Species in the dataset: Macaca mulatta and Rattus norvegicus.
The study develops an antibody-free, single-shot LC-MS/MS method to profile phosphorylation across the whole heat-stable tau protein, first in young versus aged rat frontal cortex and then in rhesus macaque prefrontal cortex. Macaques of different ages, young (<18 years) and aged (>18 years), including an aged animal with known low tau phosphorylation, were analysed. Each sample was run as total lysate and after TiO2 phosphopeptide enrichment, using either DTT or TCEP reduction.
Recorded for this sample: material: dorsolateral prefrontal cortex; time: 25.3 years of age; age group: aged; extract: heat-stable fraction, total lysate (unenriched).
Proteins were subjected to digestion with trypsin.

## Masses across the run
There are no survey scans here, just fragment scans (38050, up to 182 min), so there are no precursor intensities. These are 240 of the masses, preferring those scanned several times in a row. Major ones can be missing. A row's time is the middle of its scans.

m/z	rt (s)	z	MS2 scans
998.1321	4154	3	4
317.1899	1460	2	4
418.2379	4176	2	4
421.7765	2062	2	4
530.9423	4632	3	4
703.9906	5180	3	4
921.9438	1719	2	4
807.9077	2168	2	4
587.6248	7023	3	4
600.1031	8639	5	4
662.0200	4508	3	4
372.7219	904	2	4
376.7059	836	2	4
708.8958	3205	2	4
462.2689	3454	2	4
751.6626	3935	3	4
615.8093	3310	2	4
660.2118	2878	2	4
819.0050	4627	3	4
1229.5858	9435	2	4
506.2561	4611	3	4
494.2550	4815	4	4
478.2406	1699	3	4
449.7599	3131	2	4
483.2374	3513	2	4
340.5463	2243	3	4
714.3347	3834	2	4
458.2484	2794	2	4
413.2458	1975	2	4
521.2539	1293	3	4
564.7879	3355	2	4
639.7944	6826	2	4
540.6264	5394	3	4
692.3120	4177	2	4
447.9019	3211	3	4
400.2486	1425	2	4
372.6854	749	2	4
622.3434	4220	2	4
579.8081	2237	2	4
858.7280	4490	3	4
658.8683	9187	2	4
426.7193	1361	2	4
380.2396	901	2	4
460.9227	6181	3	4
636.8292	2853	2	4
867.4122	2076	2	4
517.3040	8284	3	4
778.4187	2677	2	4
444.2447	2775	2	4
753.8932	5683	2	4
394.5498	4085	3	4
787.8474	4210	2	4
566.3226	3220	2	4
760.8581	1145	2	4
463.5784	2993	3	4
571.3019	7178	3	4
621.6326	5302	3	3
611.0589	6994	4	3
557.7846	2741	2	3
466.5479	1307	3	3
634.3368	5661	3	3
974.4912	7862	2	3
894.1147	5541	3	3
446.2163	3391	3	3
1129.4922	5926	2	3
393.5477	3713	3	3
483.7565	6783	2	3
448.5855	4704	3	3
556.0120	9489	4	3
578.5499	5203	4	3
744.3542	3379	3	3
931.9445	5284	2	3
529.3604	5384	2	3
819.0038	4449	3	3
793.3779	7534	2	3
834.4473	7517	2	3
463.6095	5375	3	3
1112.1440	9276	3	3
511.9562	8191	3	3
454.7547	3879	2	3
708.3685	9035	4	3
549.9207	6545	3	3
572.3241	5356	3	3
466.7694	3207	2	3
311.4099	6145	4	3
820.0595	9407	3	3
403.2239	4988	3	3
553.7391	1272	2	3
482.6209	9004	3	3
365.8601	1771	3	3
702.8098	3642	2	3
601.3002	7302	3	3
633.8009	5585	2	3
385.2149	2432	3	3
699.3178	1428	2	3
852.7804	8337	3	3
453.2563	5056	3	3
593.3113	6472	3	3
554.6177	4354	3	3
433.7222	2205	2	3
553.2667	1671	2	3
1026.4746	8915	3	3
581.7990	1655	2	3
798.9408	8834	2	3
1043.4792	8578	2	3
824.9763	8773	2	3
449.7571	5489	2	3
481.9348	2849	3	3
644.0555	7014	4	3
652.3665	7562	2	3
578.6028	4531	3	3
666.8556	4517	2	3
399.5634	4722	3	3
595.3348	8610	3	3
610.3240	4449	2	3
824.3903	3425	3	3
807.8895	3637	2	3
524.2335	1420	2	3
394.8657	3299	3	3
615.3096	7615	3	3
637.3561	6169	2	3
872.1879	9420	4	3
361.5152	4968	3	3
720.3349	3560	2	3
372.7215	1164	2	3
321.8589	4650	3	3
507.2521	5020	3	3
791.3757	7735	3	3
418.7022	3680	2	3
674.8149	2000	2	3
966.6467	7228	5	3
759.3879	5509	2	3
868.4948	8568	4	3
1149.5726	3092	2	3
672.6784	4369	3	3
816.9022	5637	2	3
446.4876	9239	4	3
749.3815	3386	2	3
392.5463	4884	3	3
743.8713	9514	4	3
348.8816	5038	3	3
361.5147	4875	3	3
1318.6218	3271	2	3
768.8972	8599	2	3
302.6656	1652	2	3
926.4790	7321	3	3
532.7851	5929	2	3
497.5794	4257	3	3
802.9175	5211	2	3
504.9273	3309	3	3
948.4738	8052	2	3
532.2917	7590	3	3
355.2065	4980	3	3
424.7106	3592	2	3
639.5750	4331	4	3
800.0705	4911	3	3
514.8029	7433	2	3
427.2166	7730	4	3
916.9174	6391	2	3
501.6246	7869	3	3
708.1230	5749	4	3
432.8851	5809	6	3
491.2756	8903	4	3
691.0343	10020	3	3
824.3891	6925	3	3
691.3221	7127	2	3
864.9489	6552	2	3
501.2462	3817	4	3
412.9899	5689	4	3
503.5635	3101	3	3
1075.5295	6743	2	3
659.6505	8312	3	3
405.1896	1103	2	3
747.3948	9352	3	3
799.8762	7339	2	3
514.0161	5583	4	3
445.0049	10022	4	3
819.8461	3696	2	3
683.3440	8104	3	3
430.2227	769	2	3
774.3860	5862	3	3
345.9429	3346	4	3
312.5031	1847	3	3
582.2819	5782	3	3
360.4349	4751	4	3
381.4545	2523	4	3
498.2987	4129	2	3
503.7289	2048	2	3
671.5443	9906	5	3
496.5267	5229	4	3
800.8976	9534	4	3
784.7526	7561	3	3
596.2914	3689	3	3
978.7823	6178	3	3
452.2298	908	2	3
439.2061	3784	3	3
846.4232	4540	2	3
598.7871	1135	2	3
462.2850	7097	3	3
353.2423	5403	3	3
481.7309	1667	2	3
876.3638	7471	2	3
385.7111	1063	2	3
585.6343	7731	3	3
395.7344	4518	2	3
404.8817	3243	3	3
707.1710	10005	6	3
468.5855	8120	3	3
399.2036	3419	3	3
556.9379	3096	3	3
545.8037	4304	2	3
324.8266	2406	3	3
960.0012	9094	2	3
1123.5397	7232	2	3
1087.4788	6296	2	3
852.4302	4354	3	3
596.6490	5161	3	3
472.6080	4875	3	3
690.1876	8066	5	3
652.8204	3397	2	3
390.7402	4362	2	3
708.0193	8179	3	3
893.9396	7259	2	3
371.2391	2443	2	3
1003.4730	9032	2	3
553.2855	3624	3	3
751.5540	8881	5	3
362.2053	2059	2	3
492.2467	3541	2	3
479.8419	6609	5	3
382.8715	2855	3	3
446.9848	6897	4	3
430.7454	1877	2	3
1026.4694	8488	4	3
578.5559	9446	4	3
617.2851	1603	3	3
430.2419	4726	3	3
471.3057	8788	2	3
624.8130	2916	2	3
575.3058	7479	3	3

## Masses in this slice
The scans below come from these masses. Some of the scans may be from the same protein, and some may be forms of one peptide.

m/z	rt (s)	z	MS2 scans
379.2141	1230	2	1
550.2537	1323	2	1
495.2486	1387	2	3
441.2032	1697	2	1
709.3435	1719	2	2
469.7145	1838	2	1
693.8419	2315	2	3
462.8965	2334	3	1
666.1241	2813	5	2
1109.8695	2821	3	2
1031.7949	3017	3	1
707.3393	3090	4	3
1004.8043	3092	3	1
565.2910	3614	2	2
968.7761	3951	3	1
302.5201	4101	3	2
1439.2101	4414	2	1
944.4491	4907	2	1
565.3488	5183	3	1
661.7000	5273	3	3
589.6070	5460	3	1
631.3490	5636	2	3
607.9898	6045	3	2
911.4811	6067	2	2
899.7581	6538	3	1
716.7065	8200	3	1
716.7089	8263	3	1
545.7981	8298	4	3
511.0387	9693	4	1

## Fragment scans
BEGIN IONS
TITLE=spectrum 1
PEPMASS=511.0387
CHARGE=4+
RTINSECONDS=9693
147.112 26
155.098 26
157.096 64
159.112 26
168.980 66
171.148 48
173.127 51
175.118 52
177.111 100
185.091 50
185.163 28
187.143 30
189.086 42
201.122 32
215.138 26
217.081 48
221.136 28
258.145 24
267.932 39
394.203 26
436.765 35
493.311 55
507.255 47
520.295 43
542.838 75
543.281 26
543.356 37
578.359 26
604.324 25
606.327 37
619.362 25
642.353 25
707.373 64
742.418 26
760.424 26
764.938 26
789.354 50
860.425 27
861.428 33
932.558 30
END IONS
Shortlist:
* SSLKEEDPAVLISEVLRR	highly likely
Protein: Mitochondrial fission regulator (MTFR1L, F7BDG9)
Peaks accounted for: y9 2+ (542.84); y8 2+ (493.31); y1 (175.12); b7 (789.35); y7 2+ (436.77); y10 2+ (578.36); y6-NH3 (742.42)

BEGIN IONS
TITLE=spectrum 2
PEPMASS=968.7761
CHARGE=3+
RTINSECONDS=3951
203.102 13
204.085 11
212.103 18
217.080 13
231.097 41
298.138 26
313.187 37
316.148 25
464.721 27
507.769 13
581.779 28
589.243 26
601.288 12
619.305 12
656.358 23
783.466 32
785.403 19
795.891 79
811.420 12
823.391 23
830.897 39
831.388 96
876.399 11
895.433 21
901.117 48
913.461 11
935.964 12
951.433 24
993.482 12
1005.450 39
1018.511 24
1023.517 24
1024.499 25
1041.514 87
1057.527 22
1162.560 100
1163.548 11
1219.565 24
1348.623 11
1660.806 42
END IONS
Shortlist: no confident match

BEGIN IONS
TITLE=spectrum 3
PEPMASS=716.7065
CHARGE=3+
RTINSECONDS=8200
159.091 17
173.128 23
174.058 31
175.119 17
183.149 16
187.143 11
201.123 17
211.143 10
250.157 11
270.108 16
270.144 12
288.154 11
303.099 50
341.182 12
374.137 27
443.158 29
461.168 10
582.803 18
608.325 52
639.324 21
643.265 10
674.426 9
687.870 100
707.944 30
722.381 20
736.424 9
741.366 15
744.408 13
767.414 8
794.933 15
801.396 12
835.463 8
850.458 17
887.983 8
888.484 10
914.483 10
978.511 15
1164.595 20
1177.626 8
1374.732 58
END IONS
Shortlist:
* [+42.0106]-MEASVTIPIWQNKPHGAAR	almost certain
Protein: Mitochondrial fission regulator (MTFR1L, F7BDG9)
Peaks accounted for: y12 2+ (687.87); y12 (1374.73); y6 (608.33); b2 (303.10); b1 (174.06); b4-H2O (443.16); b3 (374.14); VT-CO internal (173.13); PIWQN internal (639.32); y10 (1164.60); y10 2+ (582.80); VT internal (201.12); imm(W) (159.09); y1 (175.12); y8 (850.46); IP-CO internal (183.15); y14 2+ (794.93); y9 (978.51); y13 2+ (744.41); SVT-H2O internal (270.14); SVT internal (288.15); b6-H2O (643.27); b4 (461.17); IP internal (211.14); y16 2+ iso1 (888.48); y7 (736.42); PIWQNK internal (767.41); y15-H2O 2+ (835.46); y16 2+ (887.98)

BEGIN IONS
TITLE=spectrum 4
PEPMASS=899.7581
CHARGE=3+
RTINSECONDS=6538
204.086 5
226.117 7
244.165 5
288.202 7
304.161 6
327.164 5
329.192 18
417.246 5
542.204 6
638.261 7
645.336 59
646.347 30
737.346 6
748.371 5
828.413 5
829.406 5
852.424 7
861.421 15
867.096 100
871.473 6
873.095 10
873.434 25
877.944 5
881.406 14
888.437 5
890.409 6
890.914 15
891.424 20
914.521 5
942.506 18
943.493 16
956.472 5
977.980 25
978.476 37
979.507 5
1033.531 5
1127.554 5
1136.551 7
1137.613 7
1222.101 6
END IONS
Shortlist:
* TARPFGIQAPGGTSQMERS[+79.9663]PMLER	highly likely
Protein: N-deacetylase and N-sulfotransferase 1 (NDST1, F6PL92)
Peaks accounted for: precursor-H3PO4 3+ (867.10); y5 (645.34); b19-H3PO4 2+ iso1 (978.48); b19-H3PO4 2+ (977.98); b3 (329.19); b9 (942.51); APG internal (226.12); b8 (871.47); y2 (304.16); a9 (914.52); y15-H3PO4 2+ (829.41); y3 (417.25)

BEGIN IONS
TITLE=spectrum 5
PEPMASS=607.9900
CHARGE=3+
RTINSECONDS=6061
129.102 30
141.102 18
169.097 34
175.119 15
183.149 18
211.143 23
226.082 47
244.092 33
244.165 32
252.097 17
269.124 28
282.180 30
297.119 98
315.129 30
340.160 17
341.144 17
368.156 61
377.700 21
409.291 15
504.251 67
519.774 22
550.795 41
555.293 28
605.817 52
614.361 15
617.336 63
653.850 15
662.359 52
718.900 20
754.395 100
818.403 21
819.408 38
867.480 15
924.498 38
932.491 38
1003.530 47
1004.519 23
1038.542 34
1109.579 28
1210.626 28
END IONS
Shortlist:
* ENAALLTANGLHLSQNR	almost certain
Protein: N-deacetylase and N-sulfotransferase 1 (NDST1, F6PL92)
Peaks accounted for: y6 (754.40); b3-H2O (297.12); y4 (504.25); y5 (617.34); b4-H2O (368.16); y12 2+ (662.36); y11 2+ (605.82); b2-H2O (226.08); y8 (924.50); y9 (1038.54); b2 (244.09); b3 (315.13); y11 (1210.63); y10 2+ (555.29); y10 (1109.58); y9 2+ (519.77); y6 2+ (377.70); y13 2+ (718.90); y7 (867.48); y1 (175.12); y12-NH3 2+ (653.85)

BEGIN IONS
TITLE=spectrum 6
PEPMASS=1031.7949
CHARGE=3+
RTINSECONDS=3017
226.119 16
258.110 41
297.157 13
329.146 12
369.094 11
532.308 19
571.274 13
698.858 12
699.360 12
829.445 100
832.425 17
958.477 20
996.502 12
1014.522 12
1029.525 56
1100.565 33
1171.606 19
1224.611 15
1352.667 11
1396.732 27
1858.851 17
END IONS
Shortlist:
* AEGAATEEEGT[+79.9663]PKESEPQAAAEPAEAKEGK selected as M+1	about even
* AEGAATEEEGTPKES[+79.9663]EPQAAAEPAEAKEGK selected as M+1	less likely
* AEGAAT[+79.9663]EEEGTPKESEPQAAAEPAEAKEGK selected as M+1	less likely
The peaks do not settle the modification site.
Protein: Brain abundant membrane attached signal protein 1 (BASP1, H9ERL9)
Peaks accounted for (best match): y8 (829.45); y10 (1029.53); b3 (258.11); y11 (1100.57); y14 (1396.73); y9 (958.48); y12 (1171.61); y5 (532.31); PQ internal (226.12); PKESE internal (571.27); PQA internal (297.16); y14 2+ iso1 (699.36); b4 (329.15); y14 2+ (698.86)

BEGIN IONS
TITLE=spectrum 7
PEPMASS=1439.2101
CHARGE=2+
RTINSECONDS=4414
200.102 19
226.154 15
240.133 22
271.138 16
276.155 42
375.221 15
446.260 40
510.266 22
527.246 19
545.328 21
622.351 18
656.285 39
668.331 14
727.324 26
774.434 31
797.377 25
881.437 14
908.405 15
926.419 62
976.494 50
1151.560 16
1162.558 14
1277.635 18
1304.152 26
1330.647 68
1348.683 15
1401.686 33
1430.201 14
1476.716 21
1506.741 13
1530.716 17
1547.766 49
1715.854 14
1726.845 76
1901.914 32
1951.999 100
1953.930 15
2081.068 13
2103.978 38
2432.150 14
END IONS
Shortlist:
* AQAPAASAEEPKPVEAPAAN[+0.9840]SDQTVAVKE	almost certain
Protein: Brain abundant membrane attached signal protein 1 (BASP1, H9ERL9)
Peaks accounted for: y19 (1952.00); y17 (1726.85); y13 (1330.65); b10 (926.42); y9 (976.49); b16 (1547.77); y2 (276.16); y4 (446.26); b22 (2103.98); y14 (1401.69); b20 (1901.91); y7 (774.43); y26 2+ (1304.15); b9 (797.38); b6 (510.27); APA internal (240.13); y5 (545.33); b15 (1476.72); PAASAE internal (527.25); b2 (200.10); PKPVEA internal (622.35); y15 (1530.72); b3 (271.14); b12 (1151.56); y3 (375.22); b10-H2O (908.41); PK internal (226.15); b25 (2432.15); b8 (668.33); b18 (1715.85); y11 (1162.56); precursor-H2O 2+ (1430.20)

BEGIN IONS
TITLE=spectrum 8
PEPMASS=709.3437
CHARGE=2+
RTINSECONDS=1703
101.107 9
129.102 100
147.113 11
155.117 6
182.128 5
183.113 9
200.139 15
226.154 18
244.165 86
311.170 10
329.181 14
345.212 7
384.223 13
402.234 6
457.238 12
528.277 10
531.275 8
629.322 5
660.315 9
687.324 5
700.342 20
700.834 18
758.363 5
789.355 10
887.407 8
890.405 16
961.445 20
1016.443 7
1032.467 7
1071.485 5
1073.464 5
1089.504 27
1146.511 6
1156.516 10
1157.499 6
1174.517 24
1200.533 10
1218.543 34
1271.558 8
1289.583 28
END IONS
Shortlist:
* KAEGAATEEEGTPK	almost certain
Protein: Brain abundant membrane attached signal protein 1 (BASP1, H9ERL9)
Peaks accounted for: y1-H2O (129.10); y2 (244.17); y12 (1218.54); y13 (1289.58); y11 (1089.50); b12 (1174.52); y9 (961.45); precursor-H2O 2+ (700.34); precursor-NH3 2+ (700.83); y2-H2O (226.15); y8 (890.41); b2 (200.14); b3 (329.18); y4-H2O (384.22); b5 (457.24); y1 (147.11); b12-H2O (1156.52); y12-H2O (1200.53); y7 (789.36); b6 (528.28); b3-H2O (311.17); y6 (660.32); a1 (101.11); b2-NH3 (183.11); y5 (531.28); b9 (887.41); b13 (1271.56); y10 (1032.47); y3 (345.21); b10 (1016.44); y4 (402.23); b12-NH3 (1157.50); b11 (1073.46); b8 (758.36); y11-H2O (1071.49); b2-H2O (182.13); b7 (629.32)

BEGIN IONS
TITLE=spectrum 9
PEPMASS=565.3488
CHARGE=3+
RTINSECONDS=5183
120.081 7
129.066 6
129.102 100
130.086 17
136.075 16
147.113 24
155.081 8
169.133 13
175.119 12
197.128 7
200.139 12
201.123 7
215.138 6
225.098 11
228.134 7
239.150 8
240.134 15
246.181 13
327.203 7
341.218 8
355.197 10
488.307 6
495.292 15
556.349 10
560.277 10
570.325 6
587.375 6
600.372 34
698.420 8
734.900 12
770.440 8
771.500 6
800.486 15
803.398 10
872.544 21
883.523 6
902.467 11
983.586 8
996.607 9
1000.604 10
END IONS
Shortlist:
* KIQAEKPVSIPSAVVK	highly likely
Protein: Reticulon (EGK_06080, G7NCQ8)
Peaks accounted for: y1-H2O (129.10); y6 (600.37); y1 (147.11); y1-NH3 (130.09); y8 (800.49); y2 (246.18); EKP internal (355.20); y10 (996.61); b6 (698.42); b5 (570.33)

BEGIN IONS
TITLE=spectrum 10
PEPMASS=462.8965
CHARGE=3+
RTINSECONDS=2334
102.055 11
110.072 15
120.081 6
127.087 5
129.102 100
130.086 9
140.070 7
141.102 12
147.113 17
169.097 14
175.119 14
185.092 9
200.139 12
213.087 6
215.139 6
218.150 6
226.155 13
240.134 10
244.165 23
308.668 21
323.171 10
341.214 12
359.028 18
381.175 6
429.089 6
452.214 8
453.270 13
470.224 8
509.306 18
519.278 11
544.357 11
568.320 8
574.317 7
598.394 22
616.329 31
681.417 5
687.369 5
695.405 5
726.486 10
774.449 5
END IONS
Shortlist:
* ETPAATEAPSSTPK	highly likely
Protein: Brain abundant membrane attached signal protein 1 (BASP1, H9ERL9)
Peaks accounted for: y1-H2O (129.10); y6 (616.33); y2 (244.17); y6 2+ (308.67); y1 (147.11); y2-H2O (226.16); y5 (519.28); a1 (102.06); PAA internal (240.13); y1-NH3 (130.09); b5-H2O (452.21); b5 (470.22); b2-H2O (213.09); b4-H2O (381.18); y7 (687.37)

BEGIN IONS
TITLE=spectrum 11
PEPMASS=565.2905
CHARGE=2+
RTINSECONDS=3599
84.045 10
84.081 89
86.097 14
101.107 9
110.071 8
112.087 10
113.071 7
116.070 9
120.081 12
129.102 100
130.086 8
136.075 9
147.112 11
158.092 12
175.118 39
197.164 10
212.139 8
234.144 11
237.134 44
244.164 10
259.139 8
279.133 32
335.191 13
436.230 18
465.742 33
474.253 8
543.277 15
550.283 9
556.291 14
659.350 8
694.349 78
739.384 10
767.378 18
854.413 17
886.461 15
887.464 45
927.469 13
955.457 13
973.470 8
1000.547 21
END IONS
Shortlist:
* [-17.0265]-QAPRPSFSTR	almost certain
Protein: N-deacetylase and N-sulfotransferase 1 (NDST1, F6PL92)
Peaks accounted for: y6 (694.35); y1 (175.12); y8-NH3 2+ (465.74); b7 (767.38); b4 (436.23); b8 (854.41); precursor-H2O 2+ (556.29); b9 (955.46); a9 (927.47); imm(F) (120.08); y1-NH3 (158.09); a7 (739.38); imm(R-NH3) (112.09); a1 (84.05); y2-NH3 (259.14); y8 2+ (474.25)

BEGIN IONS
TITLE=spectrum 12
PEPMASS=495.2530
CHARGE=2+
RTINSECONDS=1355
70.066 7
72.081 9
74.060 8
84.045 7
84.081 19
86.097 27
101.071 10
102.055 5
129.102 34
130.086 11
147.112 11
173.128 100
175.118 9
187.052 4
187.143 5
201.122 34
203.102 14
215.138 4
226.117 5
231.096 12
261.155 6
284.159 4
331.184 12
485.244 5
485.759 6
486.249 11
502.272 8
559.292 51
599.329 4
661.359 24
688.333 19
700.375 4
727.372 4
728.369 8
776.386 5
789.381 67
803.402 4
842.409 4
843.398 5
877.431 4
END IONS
Shortlist:
* TVTEGGAAQR	almost certain
Protein: Neurabin-1 (PPP1R9A, F7H7K4)
Peaks accounted for: a2 (173.13); y8 (789.38); y6 (559.29); b2 (201.12); y7 (688.33); TE-CO internal (203.10); TE internal (231.10); precursor-H2O 2+ (486.25); imm(Q) (101.07); y1 (175.12); imm(V) (72.08); a1 (74.06); y5 (502.27); imm(E-H2O) (84.05); imm(E) (102.06); y5-NH3 (485.24); b3-H2O (284.16)

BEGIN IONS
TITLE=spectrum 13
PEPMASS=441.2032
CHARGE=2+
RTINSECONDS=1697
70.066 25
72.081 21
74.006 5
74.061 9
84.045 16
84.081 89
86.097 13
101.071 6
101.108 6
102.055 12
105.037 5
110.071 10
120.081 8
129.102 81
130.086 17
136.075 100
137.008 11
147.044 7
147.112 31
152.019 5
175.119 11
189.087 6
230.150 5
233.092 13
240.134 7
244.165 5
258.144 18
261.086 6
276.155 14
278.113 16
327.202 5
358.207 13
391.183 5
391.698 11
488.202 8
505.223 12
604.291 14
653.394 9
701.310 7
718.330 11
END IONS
Shortlist:
* YNVNDEK	almost certain
Protein: Brain abundant membrane attached signal protein 1 (BASP1, H9ERL9)
Peaks accounted for: imm(Y) (136.08); imm(K-NH3) (84.08); y1-H2O (129.10); y1 (147.11); imm(V) (72.08); y2-H2O (258.14); y1-NH3 (130.09); b2 (278.11); imm(E-H2O) (84.05); y5 (604.29); y2 (276.16); imm(E) (102.06); y4 (505.22); y6 (718.33); y4-NH3 (488.20); y6-NH3 (701.31); imm(K) (101.11); b2-NH3 (261.09); y3 (391.18)

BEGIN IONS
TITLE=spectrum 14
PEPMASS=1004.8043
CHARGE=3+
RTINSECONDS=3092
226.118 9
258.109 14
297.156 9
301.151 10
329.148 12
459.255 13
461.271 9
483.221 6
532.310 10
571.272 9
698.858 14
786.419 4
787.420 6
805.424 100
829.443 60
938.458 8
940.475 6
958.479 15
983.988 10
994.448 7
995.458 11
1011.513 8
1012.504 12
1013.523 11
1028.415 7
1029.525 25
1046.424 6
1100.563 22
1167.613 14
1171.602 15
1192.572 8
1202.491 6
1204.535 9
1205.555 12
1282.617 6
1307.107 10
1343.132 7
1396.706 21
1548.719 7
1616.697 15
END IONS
Shortlist:
* AEGAATEEEGTPKESEPQAAAEPAEAKEGK	highly likely
Protein: Brain abundant membrane attached signal protein 1 (BASP1, H9ERL9)
Peaks accounted for: y8 (829.44); y10 (1029.53); y11 (1100.56); y14 (1396.71); y12 (1171.60); b16 (1616.70); y9 (958.48); b3 (258.11); y14 2+ (698.86); y10-NH3 (1012.50); b4 (329.15); y19 2+ (983.99); y5 (532.31); y25 2+ (1307.11); a4 (301.15); PQA internal (297.16); PKESE internal (571.27); y4 (461.27); PQ internal (226.12); y10-H2O (1011.51); b11-H2O (1028.42); b6-H2O (483.22); y13-NH3 (1282.62); b11 (1046.42); y9-H2O (940.48)

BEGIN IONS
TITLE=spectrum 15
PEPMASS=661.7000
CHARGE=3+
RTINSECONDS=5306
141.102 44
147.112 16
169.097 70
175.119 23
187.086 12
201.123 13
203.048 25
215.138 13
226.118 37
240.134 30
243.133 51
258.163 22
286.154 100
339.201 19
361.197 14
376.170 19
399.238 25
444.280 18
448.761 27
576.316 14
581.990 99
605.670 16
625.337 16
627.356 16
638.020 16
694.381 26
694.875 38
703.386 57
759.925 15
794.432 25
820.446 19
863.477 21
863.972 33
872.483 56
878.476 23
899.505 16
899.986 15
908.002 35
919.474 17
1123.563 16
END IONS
Shortlist:
* APAPQLPSIPDRSPRPQR	highly likely
Protein: N-deacetylase and N-sulfotransferase 1 (NDST1, F6PL92)
Peaks accounted for: y2-NH3 (286.15); y15 3+ (581.99); b2 (169.10); y12 2+ (703.39); y15 2+ (872.48); a2 (141.10); y12-NH3 2+ (694.88); PQ internal (226.12); y16 2+ (908.00); y15-NH3 2+ (863.97); b3 (240.13); y7 2+ (448.76); y12-H2O 2+ (694.38); y1 (175.12); y15-H2O 2+ (863.48); PQL internal (339.20); y17 3+ (638.02); y16 3+ (605.67); y13 2+ (759.93); SI internal (201.12)

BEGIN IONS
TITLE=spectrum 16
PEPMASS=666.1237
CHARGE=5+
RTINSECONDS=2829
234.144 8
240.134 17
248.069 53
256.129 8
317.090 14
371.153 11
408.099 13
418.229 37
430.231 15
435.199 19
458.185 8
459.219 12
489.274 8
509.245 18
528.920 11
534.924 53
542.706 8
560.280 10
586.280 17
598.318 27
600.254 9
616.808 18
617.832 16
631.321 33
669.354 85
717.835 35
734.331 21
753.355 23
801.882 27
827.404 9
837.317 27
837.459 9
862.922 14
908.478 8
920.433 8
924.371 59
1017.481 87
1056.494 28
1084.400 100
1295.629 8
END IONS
Shortlist:
* KTEAPAAPAAQETKSDGAPASDSKPGSSEAAPSSK	highly likely
Protein: Brain abundant membrane attached signal protein 1 (BASP1, H9ERL9)
Peaks accounted for: y11 (1017.48); b7 (669.35); y17 3+ (534.92); y4 (418.23); y15 2+ (717.84); y17 2+ (801.88); b6 (598.32); y16 2+ (753.36); y13 2+ (616.81); y11 2+ (509.25); APA internal (240.13); PASDSK internal (586.28); b4 (430.23); b18 2+ (862.92); PASD internal (371.15); b17 2+ (827.40); PAS internal (256.13); y10 (920.43); b10 (908.48); y2 (234.14); PASDS internal (458.19)

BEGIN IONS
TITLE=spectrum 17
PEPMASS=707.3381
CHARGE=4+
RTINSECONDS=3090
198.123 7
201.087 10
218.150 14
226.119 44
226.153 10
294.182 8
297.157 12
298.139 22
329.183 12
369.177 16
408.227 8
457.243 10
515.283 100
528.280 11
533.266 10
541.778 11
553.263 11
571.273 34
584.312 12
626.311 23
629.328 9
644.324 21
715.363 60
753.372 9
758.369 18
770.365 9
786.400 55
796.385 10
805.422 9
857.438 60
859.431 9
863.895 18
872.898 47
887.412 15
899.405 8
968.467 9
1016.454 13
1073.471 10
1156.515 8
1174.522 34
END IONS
Against scan 8, the neutral mass is about 1408.65 Da heavier. Recurring here: scan 8's b5, b6, b7, b8, b9, b10, b11 and b12.
Shortlist:
* KAEGAATEEEGTPKESEPQAAAEPAEAK	almost certain
Protein: Brain abundant membrane attached signal protein 1 (BASP1, H9ERL9)
Peaks accounted for: y5 (515.28); y9 (857.44); y7 (715.36); y8 (786.40); b17 2+ (872.90); PQ internal (226.12); PKESE internal (571.27); b12 (1174.52); y6-H2O (626.31); AEP internal (298.14); y6 (644.32); b17-H2O 2+ (863.90); b8 (758.37); b4-NH3 (369.18); b9 (887.41); y2 (218.15); b10 (1016.45); b3 (329.18); PQA internal (297.16); y11 2+ (541.78); b6 (528.28); AE internal (201.09); y11-NH3 2+ (533.27); b5 (457.24); b11 (1073.47); PK internal (226.15); b7 (629.33); y10-NH3 (968.47); PQ-CO internal (198.12)

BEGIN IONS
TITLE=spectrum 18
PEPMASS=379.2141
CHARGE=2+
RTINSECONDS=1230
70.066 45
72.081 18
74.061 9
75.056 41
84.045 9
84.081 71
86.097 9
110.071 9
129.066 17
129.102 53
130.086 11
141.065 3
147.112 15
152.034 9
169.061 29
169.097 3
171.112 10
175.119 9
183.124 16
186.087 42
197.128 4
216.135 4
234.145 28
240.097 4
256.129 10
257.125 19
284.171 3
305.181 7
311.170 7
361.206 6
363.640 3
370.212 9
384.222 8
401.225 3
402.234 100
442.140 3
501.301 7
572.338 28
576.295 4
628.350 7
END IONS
Shortlist:
* GQAVPASK	almost certain
Protein: N-deacetylase and N-sulfotransferase 1 (NDST1, F6PL92)
Peaks accounted for: y4 (402.23); imm(K-NH3) (84.08); y1-H2O (129.10); imm(P) (70.07); b2 (186.09); b2-NH3 (169.06); y6 (572.34); y2 (234.15); b3 (257.13); imm(V) (72.08); y1 (147.11); y1-NH3 (130.09); PAS internal (256.13); AV internal (171.11); precursor-H2O 2+ (370.21); imm(Q-NH3) (84.05); y4-H2O (384.22); y3 (305.18); y5 (501.30); b3-NH3 (240.10); y2-H2O (216.14); VP internal (197.13); PA internal (169.10)

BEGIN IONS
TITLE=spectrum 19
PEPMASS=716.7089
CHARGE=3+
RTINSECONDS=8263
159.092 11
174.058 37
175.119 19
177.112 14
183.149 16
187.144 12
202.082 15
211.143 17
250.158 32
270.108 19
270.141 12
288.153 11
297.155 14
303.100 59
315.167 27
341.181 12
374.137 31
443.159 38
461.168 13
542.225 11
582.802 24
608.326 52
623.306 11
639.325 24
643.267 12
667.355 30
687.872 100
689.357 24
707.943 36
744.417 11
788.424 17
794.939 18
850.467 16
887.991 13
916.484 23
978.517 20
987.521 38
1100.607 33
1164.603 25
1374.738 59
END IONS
The same precursor as scan 3. Recurring here: scan 3's y9, y10, y10 2+, y12, y12 2+, y13 2+, y14 2+ and y16 2+.
Shortlist:
* [+42.0106]-MEASVTIPIWQNKPHGAAR	almost certain
Protein: Mitochondrial fission regulator (MTFR1L, F7BDG9)
Peaks accounted for: y12 2+ (687.87); y12 (1374.74); b2 (303.10); y6 (608.33); b4-H2O (443.16); b1 (174.06); b3 (374.14); y10 (1164.60); y10 2+ (582.80); PIWQN internal (639.33); y9 (978.52); y1 (175.12); y14 2+ (794.94); IP internal (211.14); y8 (850.47); IP-CO internal (183.15); b4 (461.17); y16 2+ (887.99); b6-H2O (643.27); SVT internal (288.15); y13 2+ (744.42); b5-H2O (542.23); imm(W) (159.09)

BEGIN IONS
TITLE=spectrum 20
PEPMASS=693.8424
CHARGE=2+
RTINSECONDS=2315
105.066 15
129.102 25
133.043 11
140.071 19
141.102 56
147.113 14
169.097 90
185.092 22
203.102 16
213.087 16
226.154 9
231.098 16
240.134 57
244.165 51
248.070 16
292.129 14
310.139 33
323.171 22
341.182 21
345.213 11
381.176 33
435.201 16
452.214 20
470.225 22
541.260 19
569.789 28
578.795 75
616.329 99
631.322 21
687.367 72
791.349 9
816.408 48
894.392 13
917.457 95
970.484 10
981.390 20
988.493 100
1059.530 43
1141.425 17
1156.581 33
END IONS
Same neutral mass as scan 10, in a different charge state and at about the same time. Recurring here: scan 10's b5, y1, y2, y6 and y7.
Shortlist:
* ETPAATEAPSSTPK	almost certain
Protein: Brain abundant membrane attached signal protein 1 (BASP1, H9ERL9)
Peaks accounted for: y10 (988.49); y6 (616.33); y9 (917.46); PA internal (169.10); y12 2+ (578.80); y7 (687.37); PAA internal (240.13); PA-CO internal (141.10); y2 (244.17); y8 (816.41); y11 (1059.53); b3-H2O (310.14); b4-H2O (381.18); y12 (1156.58); y12-H2O 2+ (569.79); y1-H2O (129.10); PS internal (185.09); b5 (470.23); TPAA internal (341.18); b5-H2O (452.21); PAATEA internal (541.26); b2-H2O (213.09); b2 (231.10); a2 (203.10); y1 (147.11); y3 (345.21); y10-H2O (970.48); y2-H2O (226.15)

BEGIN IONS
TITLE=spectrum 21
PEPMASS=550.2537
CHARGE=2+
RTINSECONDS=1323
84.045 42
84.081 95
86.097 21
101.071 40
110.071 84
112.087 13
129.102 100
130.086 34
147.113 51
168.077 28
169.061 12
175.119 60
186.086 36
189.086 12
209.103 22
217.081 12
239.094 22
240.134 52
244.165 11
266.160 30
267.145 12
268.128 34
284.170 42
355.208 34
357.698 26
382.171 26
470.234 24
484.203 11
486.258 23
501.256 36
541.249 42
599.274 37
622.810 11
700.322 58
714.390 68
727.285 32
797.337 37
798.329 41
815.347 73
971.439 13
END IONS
Shortlist:
* QGVDTEDAHK	almost certain
Protein: Neurabin-1 (PPP1R9A, F7H7K4)
Peaks accounted for: y1-H2O (129.10); imm(K-NH3) (84.08); imm(H) (110.07); y7 (815.35); y6 (700.32); y1 (147.11); y2 (284.17); precursor-H2O 2+ (541.25); imm(E-H2O) (84.05); b8-H2O (798.33); a1 (101.07); y5 (599.27); y7-H2O (797.34); b2 (186.09); y3 (355.21); b3-NH3 (268.13); y1-NH3 (130.09); b7-H2O (727.29); y2-H2O (266.16); b2-H2O (168.08); b4-H2O (382.17); y4 (470.23); AH internal (209.10); y9 (971.44); DT-CO internal (189.09); b2-NH3 (169.06); b3-H2O (267.15); DT internal (217.08); b5-NH3 (484.20)

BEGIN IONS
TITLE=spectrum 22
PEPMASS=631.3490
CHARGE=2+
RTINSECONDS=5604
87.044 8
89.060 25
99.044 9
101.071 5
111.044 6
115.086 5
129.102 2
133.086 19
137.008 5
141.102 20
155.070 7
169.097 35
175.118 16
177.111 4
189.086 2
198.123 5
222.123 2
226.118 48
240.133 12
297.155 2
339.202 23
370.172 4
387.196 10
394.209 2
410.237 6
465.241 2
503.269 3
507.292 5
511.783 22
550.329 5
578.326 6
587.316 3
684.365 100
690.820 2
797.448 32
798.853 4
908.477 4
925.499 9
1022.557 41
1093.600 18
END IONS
Relative to scan 15, this peptide measures about 721.39 Da lighter. Shared peaks include that scan's b2, b3 and y1. Moved by the same mass, divided by the ion's charge: that scan's y15 2+ to 511.78 (y9 2+ here).
Shortlist:
* APAPQLPSIPDR	almost certain
Protein: N-deacetylase and N-sulfotransferase 1 (NDST1, F6PL92)
Peaks accounted for: y6 (684.37); PQ internal (226.12); y9 (1022.56); b2 (169.10); y7 (797.45); PQL internal (339.20); y9 2+ (511.78); a2 (141.10); y10 (1093.60); y1 (175.12); b3 (240.13); y3 (387.20); y8 (925.50); b6 (578.33); APQL internal (410.24); PQ-CO internal (198.12); imm(Q) (101.07); a6 (550.33); PAPQL internal (507.29); y3-NH3 (370.17); y8-NH3 (908.48); y5 (587.32); y9-NH3 2+ (503.27); APQ internal (297.16); b3-H2O (222.12); PAPQ internal (394.21); b5 (465.24)

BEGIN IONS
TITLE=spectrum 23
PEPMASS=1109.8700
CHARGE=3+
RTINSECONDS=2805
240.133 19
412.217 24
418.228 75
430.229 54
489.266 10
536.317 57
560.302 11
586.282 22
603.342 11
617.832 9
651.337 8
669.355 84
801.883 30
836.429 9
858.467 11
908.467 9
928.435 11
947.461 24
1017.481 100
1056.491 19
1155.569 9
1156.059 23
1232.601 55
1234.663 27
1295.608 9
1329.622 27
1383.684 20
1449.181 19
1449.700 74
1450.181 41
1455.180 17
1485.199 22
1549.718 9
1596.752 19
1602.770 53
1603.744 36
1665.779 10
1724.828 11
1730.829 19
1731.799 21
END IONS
Shortlist:
* KTEAPAAPAAQETKSDGAPASDSKPGSSEAAPSSK selected as M+1	highly likely
Protein: Brain abundant membrane attached signal protein 1 (BASP1, H9ERL9)
Peaks accounted for: y11 (1017.48); b7 (669.36); y4 (418.23); y13 (1232.60); b4 (430.23); y17 (1602.77); y17 2+ (801.88); y28 2+ (1329.62); b4-H2O (412.22); PASDSK internal (586.28); y31 2+ (1449.18); y19 (1730.83); APA internal (240.13); b31 2+ (1455.18); b18 (1724.83); y6 (560.30); y5 (489.27); b10 (908.47); b24 2+ (1155.57); b7-H2O (651.34)

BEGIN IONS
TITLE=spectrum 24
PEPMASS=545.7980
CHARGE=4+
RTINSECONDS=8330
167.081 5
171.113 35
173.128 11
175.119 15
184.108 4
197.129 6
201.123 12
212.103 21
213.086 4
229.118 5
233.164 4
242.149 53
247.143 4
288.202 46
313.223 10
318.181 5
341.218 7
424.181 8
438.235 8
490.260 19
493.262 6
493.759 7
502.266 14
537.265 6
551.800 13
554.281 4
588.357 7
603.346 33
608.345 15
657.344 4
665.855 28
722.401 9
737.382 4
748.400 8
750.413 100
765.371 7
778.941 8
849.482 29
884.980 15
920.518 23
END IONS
Shortlist:
* VTPNPDLLDLVQTADEKRR	almost certain
Protein: N-deacetylase and N-sulfotransferase 1 (NDST1, F6PL92)
Peaks accounted for: y11 2+ (665.86); y1 (175.12); y15 2+ (884.98); y10 2+ (608.35); y8 2+ (502.27); y9 2+ (551.80); b2 (201.12); a2 (173.13); y12 2+ (722.40); PNPD internal (424.18); y7 2+ (438.24); y13 2+ (778.94); LVQ internal (341.22); y8-NH3 2+ (493.76); y4 (588.36); PNPDL internal (537.27); y8-H2O 2+ (493.26); PDLLD internal (554.28); y11-NH3 2+ (657.34); b7 (737.38)

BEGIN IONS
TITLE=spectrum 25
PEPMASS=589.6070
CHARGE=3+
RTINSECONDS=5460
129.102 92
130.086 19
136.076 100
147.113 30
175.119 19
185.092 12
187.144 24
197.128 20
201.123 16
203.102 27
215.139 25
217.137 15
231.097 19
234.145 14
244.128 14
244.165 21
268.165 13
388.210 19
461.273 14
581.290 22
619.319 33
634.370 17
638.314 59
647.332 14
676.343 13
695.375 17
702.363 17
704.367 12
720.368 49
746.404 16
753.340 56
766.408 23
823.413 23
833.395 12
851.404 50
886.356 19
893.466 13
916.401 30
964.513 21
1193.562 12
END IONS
Shortlist:
* ISRFDTMYDGPSYSK	almost certain
Protein: Neurabin-1 (PPP1R9A, F7H7K4)
Peaks accounted for: imm(Y) (136.08); y1-H2O (129.10); y6 (638.31); y7 (753.34); b7 (851.40); b6 (720.37); b5 (619.32); y1 (147.11); y8 (916.40); a7 (823.41); y5 (581.29); y1-NH3 (130.09); b6-H2O (702.36); b2 (201.12); y2 (234.15); b7-H2O (833.40); PS internal (185.09)

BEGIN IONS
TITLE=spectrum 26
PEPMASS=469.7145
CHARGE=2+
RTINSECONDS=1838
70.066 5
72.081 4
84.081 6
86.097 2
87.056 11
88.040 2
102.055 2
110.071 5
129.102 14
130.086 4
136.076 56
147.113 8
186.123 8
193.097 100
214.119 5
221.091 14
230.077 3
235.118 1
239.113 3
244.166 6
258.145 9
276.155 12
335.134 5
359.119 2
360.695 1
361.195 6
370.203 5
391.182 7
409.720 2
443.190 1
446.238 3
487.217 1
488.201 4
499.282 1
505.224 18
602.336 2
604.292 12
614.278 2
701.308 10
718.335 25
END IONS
Against scan 13, the neutral mass is about 57.02 Da heavier. The peaks in common include that scan's y1, y2, y3, y4, y5 and y6. Shifted by that mass: scan 13's b2 to 335.13 (b3 here).
Shortlist:
* GYNVNDEK	almost certain
Protein: Brain abundant membrane attached signal protein 1 (BASP1, H9ERL9)
Peaks accounted for: a2 (193.10); imm(Y) (136.08); y6 (718.34); y4 (505.22); y1-H2O (129.10); b2 (221.09); y2 (276.16); y5 (604.29); imm(N) (87.06); y6-NH3 (701.31); y2-H2O (258.15); y1 (147.11); NV-CO internal (186.12); y3 (391.18); imm(K-NH3) (84.08); NV internal (214.12); b3 (335.13); imm(V) (72.08); y1-NH3 (130.09); y4-NH3 (488.20); ND internal (230.08); imm(D) (88.04); NDE internal (359.12); imm(E) (102.06); NVND internal (443.19); y4-H2O (487.22)

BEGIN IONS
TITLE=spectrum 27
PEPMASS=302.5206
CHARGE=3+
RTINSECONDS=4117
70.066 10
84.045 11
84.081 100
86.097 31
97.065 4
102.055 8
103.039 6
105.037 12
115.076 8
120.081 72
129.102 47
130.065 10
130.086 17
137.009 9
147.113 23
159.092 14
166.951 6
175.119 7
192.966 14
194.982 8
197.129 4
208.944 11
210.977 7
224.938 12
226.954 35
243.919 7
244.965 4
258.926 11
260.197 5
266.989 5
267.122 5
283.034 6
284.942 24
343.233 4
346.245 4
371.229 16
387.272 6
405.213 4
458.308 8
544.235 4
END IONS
Shortlist:
* FKELQIK	highly likely
Protein: Neurabin-1 (PPP1R9A, F7H7K4) (or a close relative)
Peaks accounted for: imm(K-NH3) (84.08); imm(F) (120.08); y1-H2O (129.10); imm(L/I) (86.10); y1 (147.11); y1-NH3 (130.09); y3-NH3 (371.23); imm(E-H2O) (84.05); imm(E) (102.06); y2 (260.20); b3 (405.21)

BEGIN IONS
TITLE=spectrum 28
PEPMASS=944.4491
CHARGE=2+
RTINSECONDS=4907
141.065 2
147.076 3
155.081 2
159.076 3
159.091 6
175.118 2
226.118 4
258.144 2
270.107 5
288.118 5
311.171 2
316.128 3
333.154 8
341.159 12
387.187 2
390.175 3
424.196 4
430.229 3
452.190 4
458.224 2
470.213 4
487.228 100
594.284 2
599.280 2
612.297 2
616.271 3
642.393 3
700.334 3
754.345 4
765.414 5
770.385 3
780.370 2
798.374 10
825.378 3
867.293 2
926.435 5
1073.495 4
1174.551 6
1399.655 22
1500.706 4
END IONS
Shortlist:
* GTEVTPQTFTAGSQGSYR selected as M+1	almost certain
Protein: Serine/threonine-protein kinase LMTK2 (LMTK2, H9Z6F5)
Peaks accounted for: y13 (1399.66); y11 (1174.55); b3 (288.12); b3-H2O (270.11); y9 (926.44); y14 (1500.71); y10 (1073.50); y7 (754.35); y8 (825.38); y13 2+ (700.33); b2 (159.08); b2-H2O (141.07); y1 (175.12); b4 (387.19)

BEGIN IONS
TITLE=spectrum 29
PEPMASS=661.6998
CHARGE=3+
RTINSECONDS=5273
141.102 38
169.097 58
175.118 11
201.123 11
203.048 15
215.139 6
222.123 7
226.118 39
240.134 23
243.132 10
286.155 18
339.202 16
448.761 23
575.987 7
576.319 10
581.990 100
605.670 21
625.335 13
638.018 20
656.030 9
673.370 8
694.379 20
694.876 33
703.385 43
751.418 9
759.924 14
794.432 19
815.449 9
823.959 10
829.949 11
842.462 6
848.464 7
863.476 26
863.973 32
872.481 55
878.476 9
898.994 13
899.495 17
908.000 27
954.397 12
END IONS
Same precursor as scan 15. Shared peaks include scan 15's y7 2+, y12 2+, y13 2+, y15 2+, y15 3+, y16 2+, y16 3+ and y17 3+.
Shortlist:
* APAPQLPSIPDRSPRPQR	highly likely
Protein: N-deacetylase and N-sulfotransferase 1 (NDST1, F6PL92)
Peaks accounted for: y15 3+ (581.99); b2 (169.10); y15 2+ (872.48); y12 2+ (703.39); PQ internal (226.12); a2 (141.10); y12-NH3 2+ (694.88); y15-NH3 2+ (863.97); y16 2+ (908.00); y15-H2O 2+ (863.48); y7 2+ (448.76); b3 (240.13); y16 3+ (605.67); y17 3+ (638.02); y12-H2O 2+ (694.38); y16-NH3 2+ (899.50); PQL internal (339.20); y13 2+ (759.92); y16-H2O 2+ (898.99); y1 (175.12); SI internal (201.12); y14 2+ (823.96); y14-NH3 2+ (815.45); precursor-NH3 3+ (656.03); y13-NH3 2+ (751.42); b3-H2O (222.12)

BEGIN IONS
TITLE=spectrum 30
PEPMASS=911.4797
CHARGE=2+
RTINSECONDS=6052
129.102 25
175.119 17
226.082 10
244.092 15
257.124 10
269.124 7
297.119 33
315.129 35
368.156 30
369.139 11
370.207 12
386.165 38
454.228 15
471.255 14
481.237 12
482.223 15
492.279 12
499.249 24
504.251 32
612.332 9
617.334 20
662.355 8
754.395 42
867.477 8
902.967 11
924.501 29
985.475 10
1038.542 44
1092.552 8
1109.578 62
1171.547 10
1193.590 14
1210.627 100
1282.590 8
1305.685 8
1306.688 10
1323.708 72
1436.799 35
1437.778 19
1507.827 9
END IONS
The same neutral mass as scan 5, in a different charge state and at about the same time. Shared peaks include scan 5's y5, y6, y7, y8, y9, y10, y11 and y12 2+.
Shortlist:
* ENAALLTANGLHLSQNR	almost certain
Protein: N-deacetylase and N-sulfotransferase 1 (NDST1, F6PL92)
Peaks accounted for: y11 (1210.63); y12 (1323.71); y10 (1109.58); y9 (1038.54); y6 (754.40); b4 (386.17); y13 (1436.80); b3 (315.13); b3-H2O (297.12); y4 (504.25); b4-H2O (368.16); y8 (924.50); b5 (499.25); y5 (617.33); y1 (175.12); b5-NH3 (482.22); b2 (244.09); a5 (471.26); y11-NH3 (1193.59); NAAL internal (370.21); b5-H2O (481.24); precursor-NH3 2+ (902.97); b4-NH3 (369.14); y12-NH3 (1306.69); NAA internal (257.12); b2-H2O (226.08); b6 (612.33); y14 (1507.83); y12 2+ (662.36); y10-NH3 (1092.55); y7 (867.48)

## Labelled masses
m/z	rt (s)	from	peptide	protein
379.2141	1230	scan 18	GQAVPASK	NDST1
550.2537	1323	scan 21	QGVDTEDAHK	PPP1R9A
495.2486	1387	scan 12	TVTEGGAAQR	PPP1R9A
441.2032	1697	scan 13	YNVNDEK	BASP1
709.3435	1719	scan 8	KAEGAATEEEGTPK	BASP1
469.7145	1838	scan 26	GYNVNDEK	BASP1
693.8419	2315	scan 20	ETPAATEAPSSTPK	BASP1
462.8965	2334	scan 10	ETPAATEAPSSTPK	BASP1
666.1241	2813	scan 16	KTEAPAAPAAQETKSDGAPASDSKPGSSEAAPSSK	BASP1
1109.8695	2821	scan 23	KTEAPAAPAAQETKSDGAPASDSKPGSSEAAPSSK selected as M+1	BASP1
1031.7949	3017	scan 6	AEGAATEEEGT[+79.9663]PKESEPQAAAEPAEAKEGK selected as M+1 (site uncertain)	BASP1
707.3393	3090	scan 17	KAEGAATEEEGTPKESEPQAAAEPAEAK	BASP1
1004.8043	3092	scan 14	AEGAATEEEGTPKESEPQAAAEPAEAKEGK	BASP1
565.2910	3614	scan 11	[-17.0265]-QAPRPSFSTR	NDST1
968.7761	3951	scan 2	unknown	-
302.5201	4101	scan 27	FKELQIK	PPP1R9A (or a close relative)
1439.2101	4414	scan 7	AQAPAASAEEPKPVEAPAAN[+0.9840]SDQTVAVKE	BASP1
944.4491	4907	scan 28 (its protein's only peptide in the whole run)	GTEVTPQTFTAGSQGSYR selected as M+1	LMTK2 (rests on one peptide)
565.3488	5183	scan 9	KIQAEKPVSIPSAVVK	Reticulon (G7NCQ8)
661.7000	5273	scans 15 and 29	APAPQLPSIPDRSPRPQR	NDST1
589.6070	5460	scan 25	ISRFDTMYDGPSYSK	PPP1R9A
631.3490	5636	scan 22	APAPQLPSIPDR	NDST1
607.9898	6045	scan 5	ENAALLTANGLHLSQNR	NDST1
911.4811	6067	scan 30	ENAALLTANGLHLSQNR	NDST1
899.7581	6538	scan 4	TARPFGIQAPGGTSQMERS[+79.9663]PMLER	NDST1
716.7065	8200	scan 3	[+42.0106]-MEASVTIPIWQNKPHGAAR	MTFR1L
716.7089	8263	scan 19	[+42.0106]-MEASVTIPIWQNKPHGAAR	MTFR1L
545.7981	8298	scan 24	VTPNPDLLDLVQTADEKRR	NDST1
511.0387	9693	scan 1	SSLKEEDPAVLISEVLRR	MTFR1L

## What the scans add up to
- Scans 1, 3 and 19: 2 peptides of Mitochondrial fission regulator (MTFR1L, F7BDG9). These scans cover residues 1-19 and 258-275 of its 289 residues.
- Scans 4, 5, 11, 15, 18, 22, 24, 29 and 30: 7 peptides of N-deacetylase and N-sulfotransferase 1 (NDST1, F6PL92). These scans cover residues 276-292, 483-506, 513-530, 600-607, 633-651 and 904-913 of its 1141 residues.
- Scans 6, 7, 8, 10, 13, 14, 16, 17, 20, 23 and 26: 8 peptides of Brain abundant membrane attached signal protein 1 (BASP1, H9ERL9). These scans cover residues 11-18, 25-55 and 150-227 of its 227 residues.
- Scans 12, 21, 25 and 27: 4 peptides of Neurabin-1 (PPP1R9A, F7H7K4). These scans cover residues 124-138, 264-273, 538-547 and 702-708 of its 1371 residues. 1 of the peptides could also come from a close relative.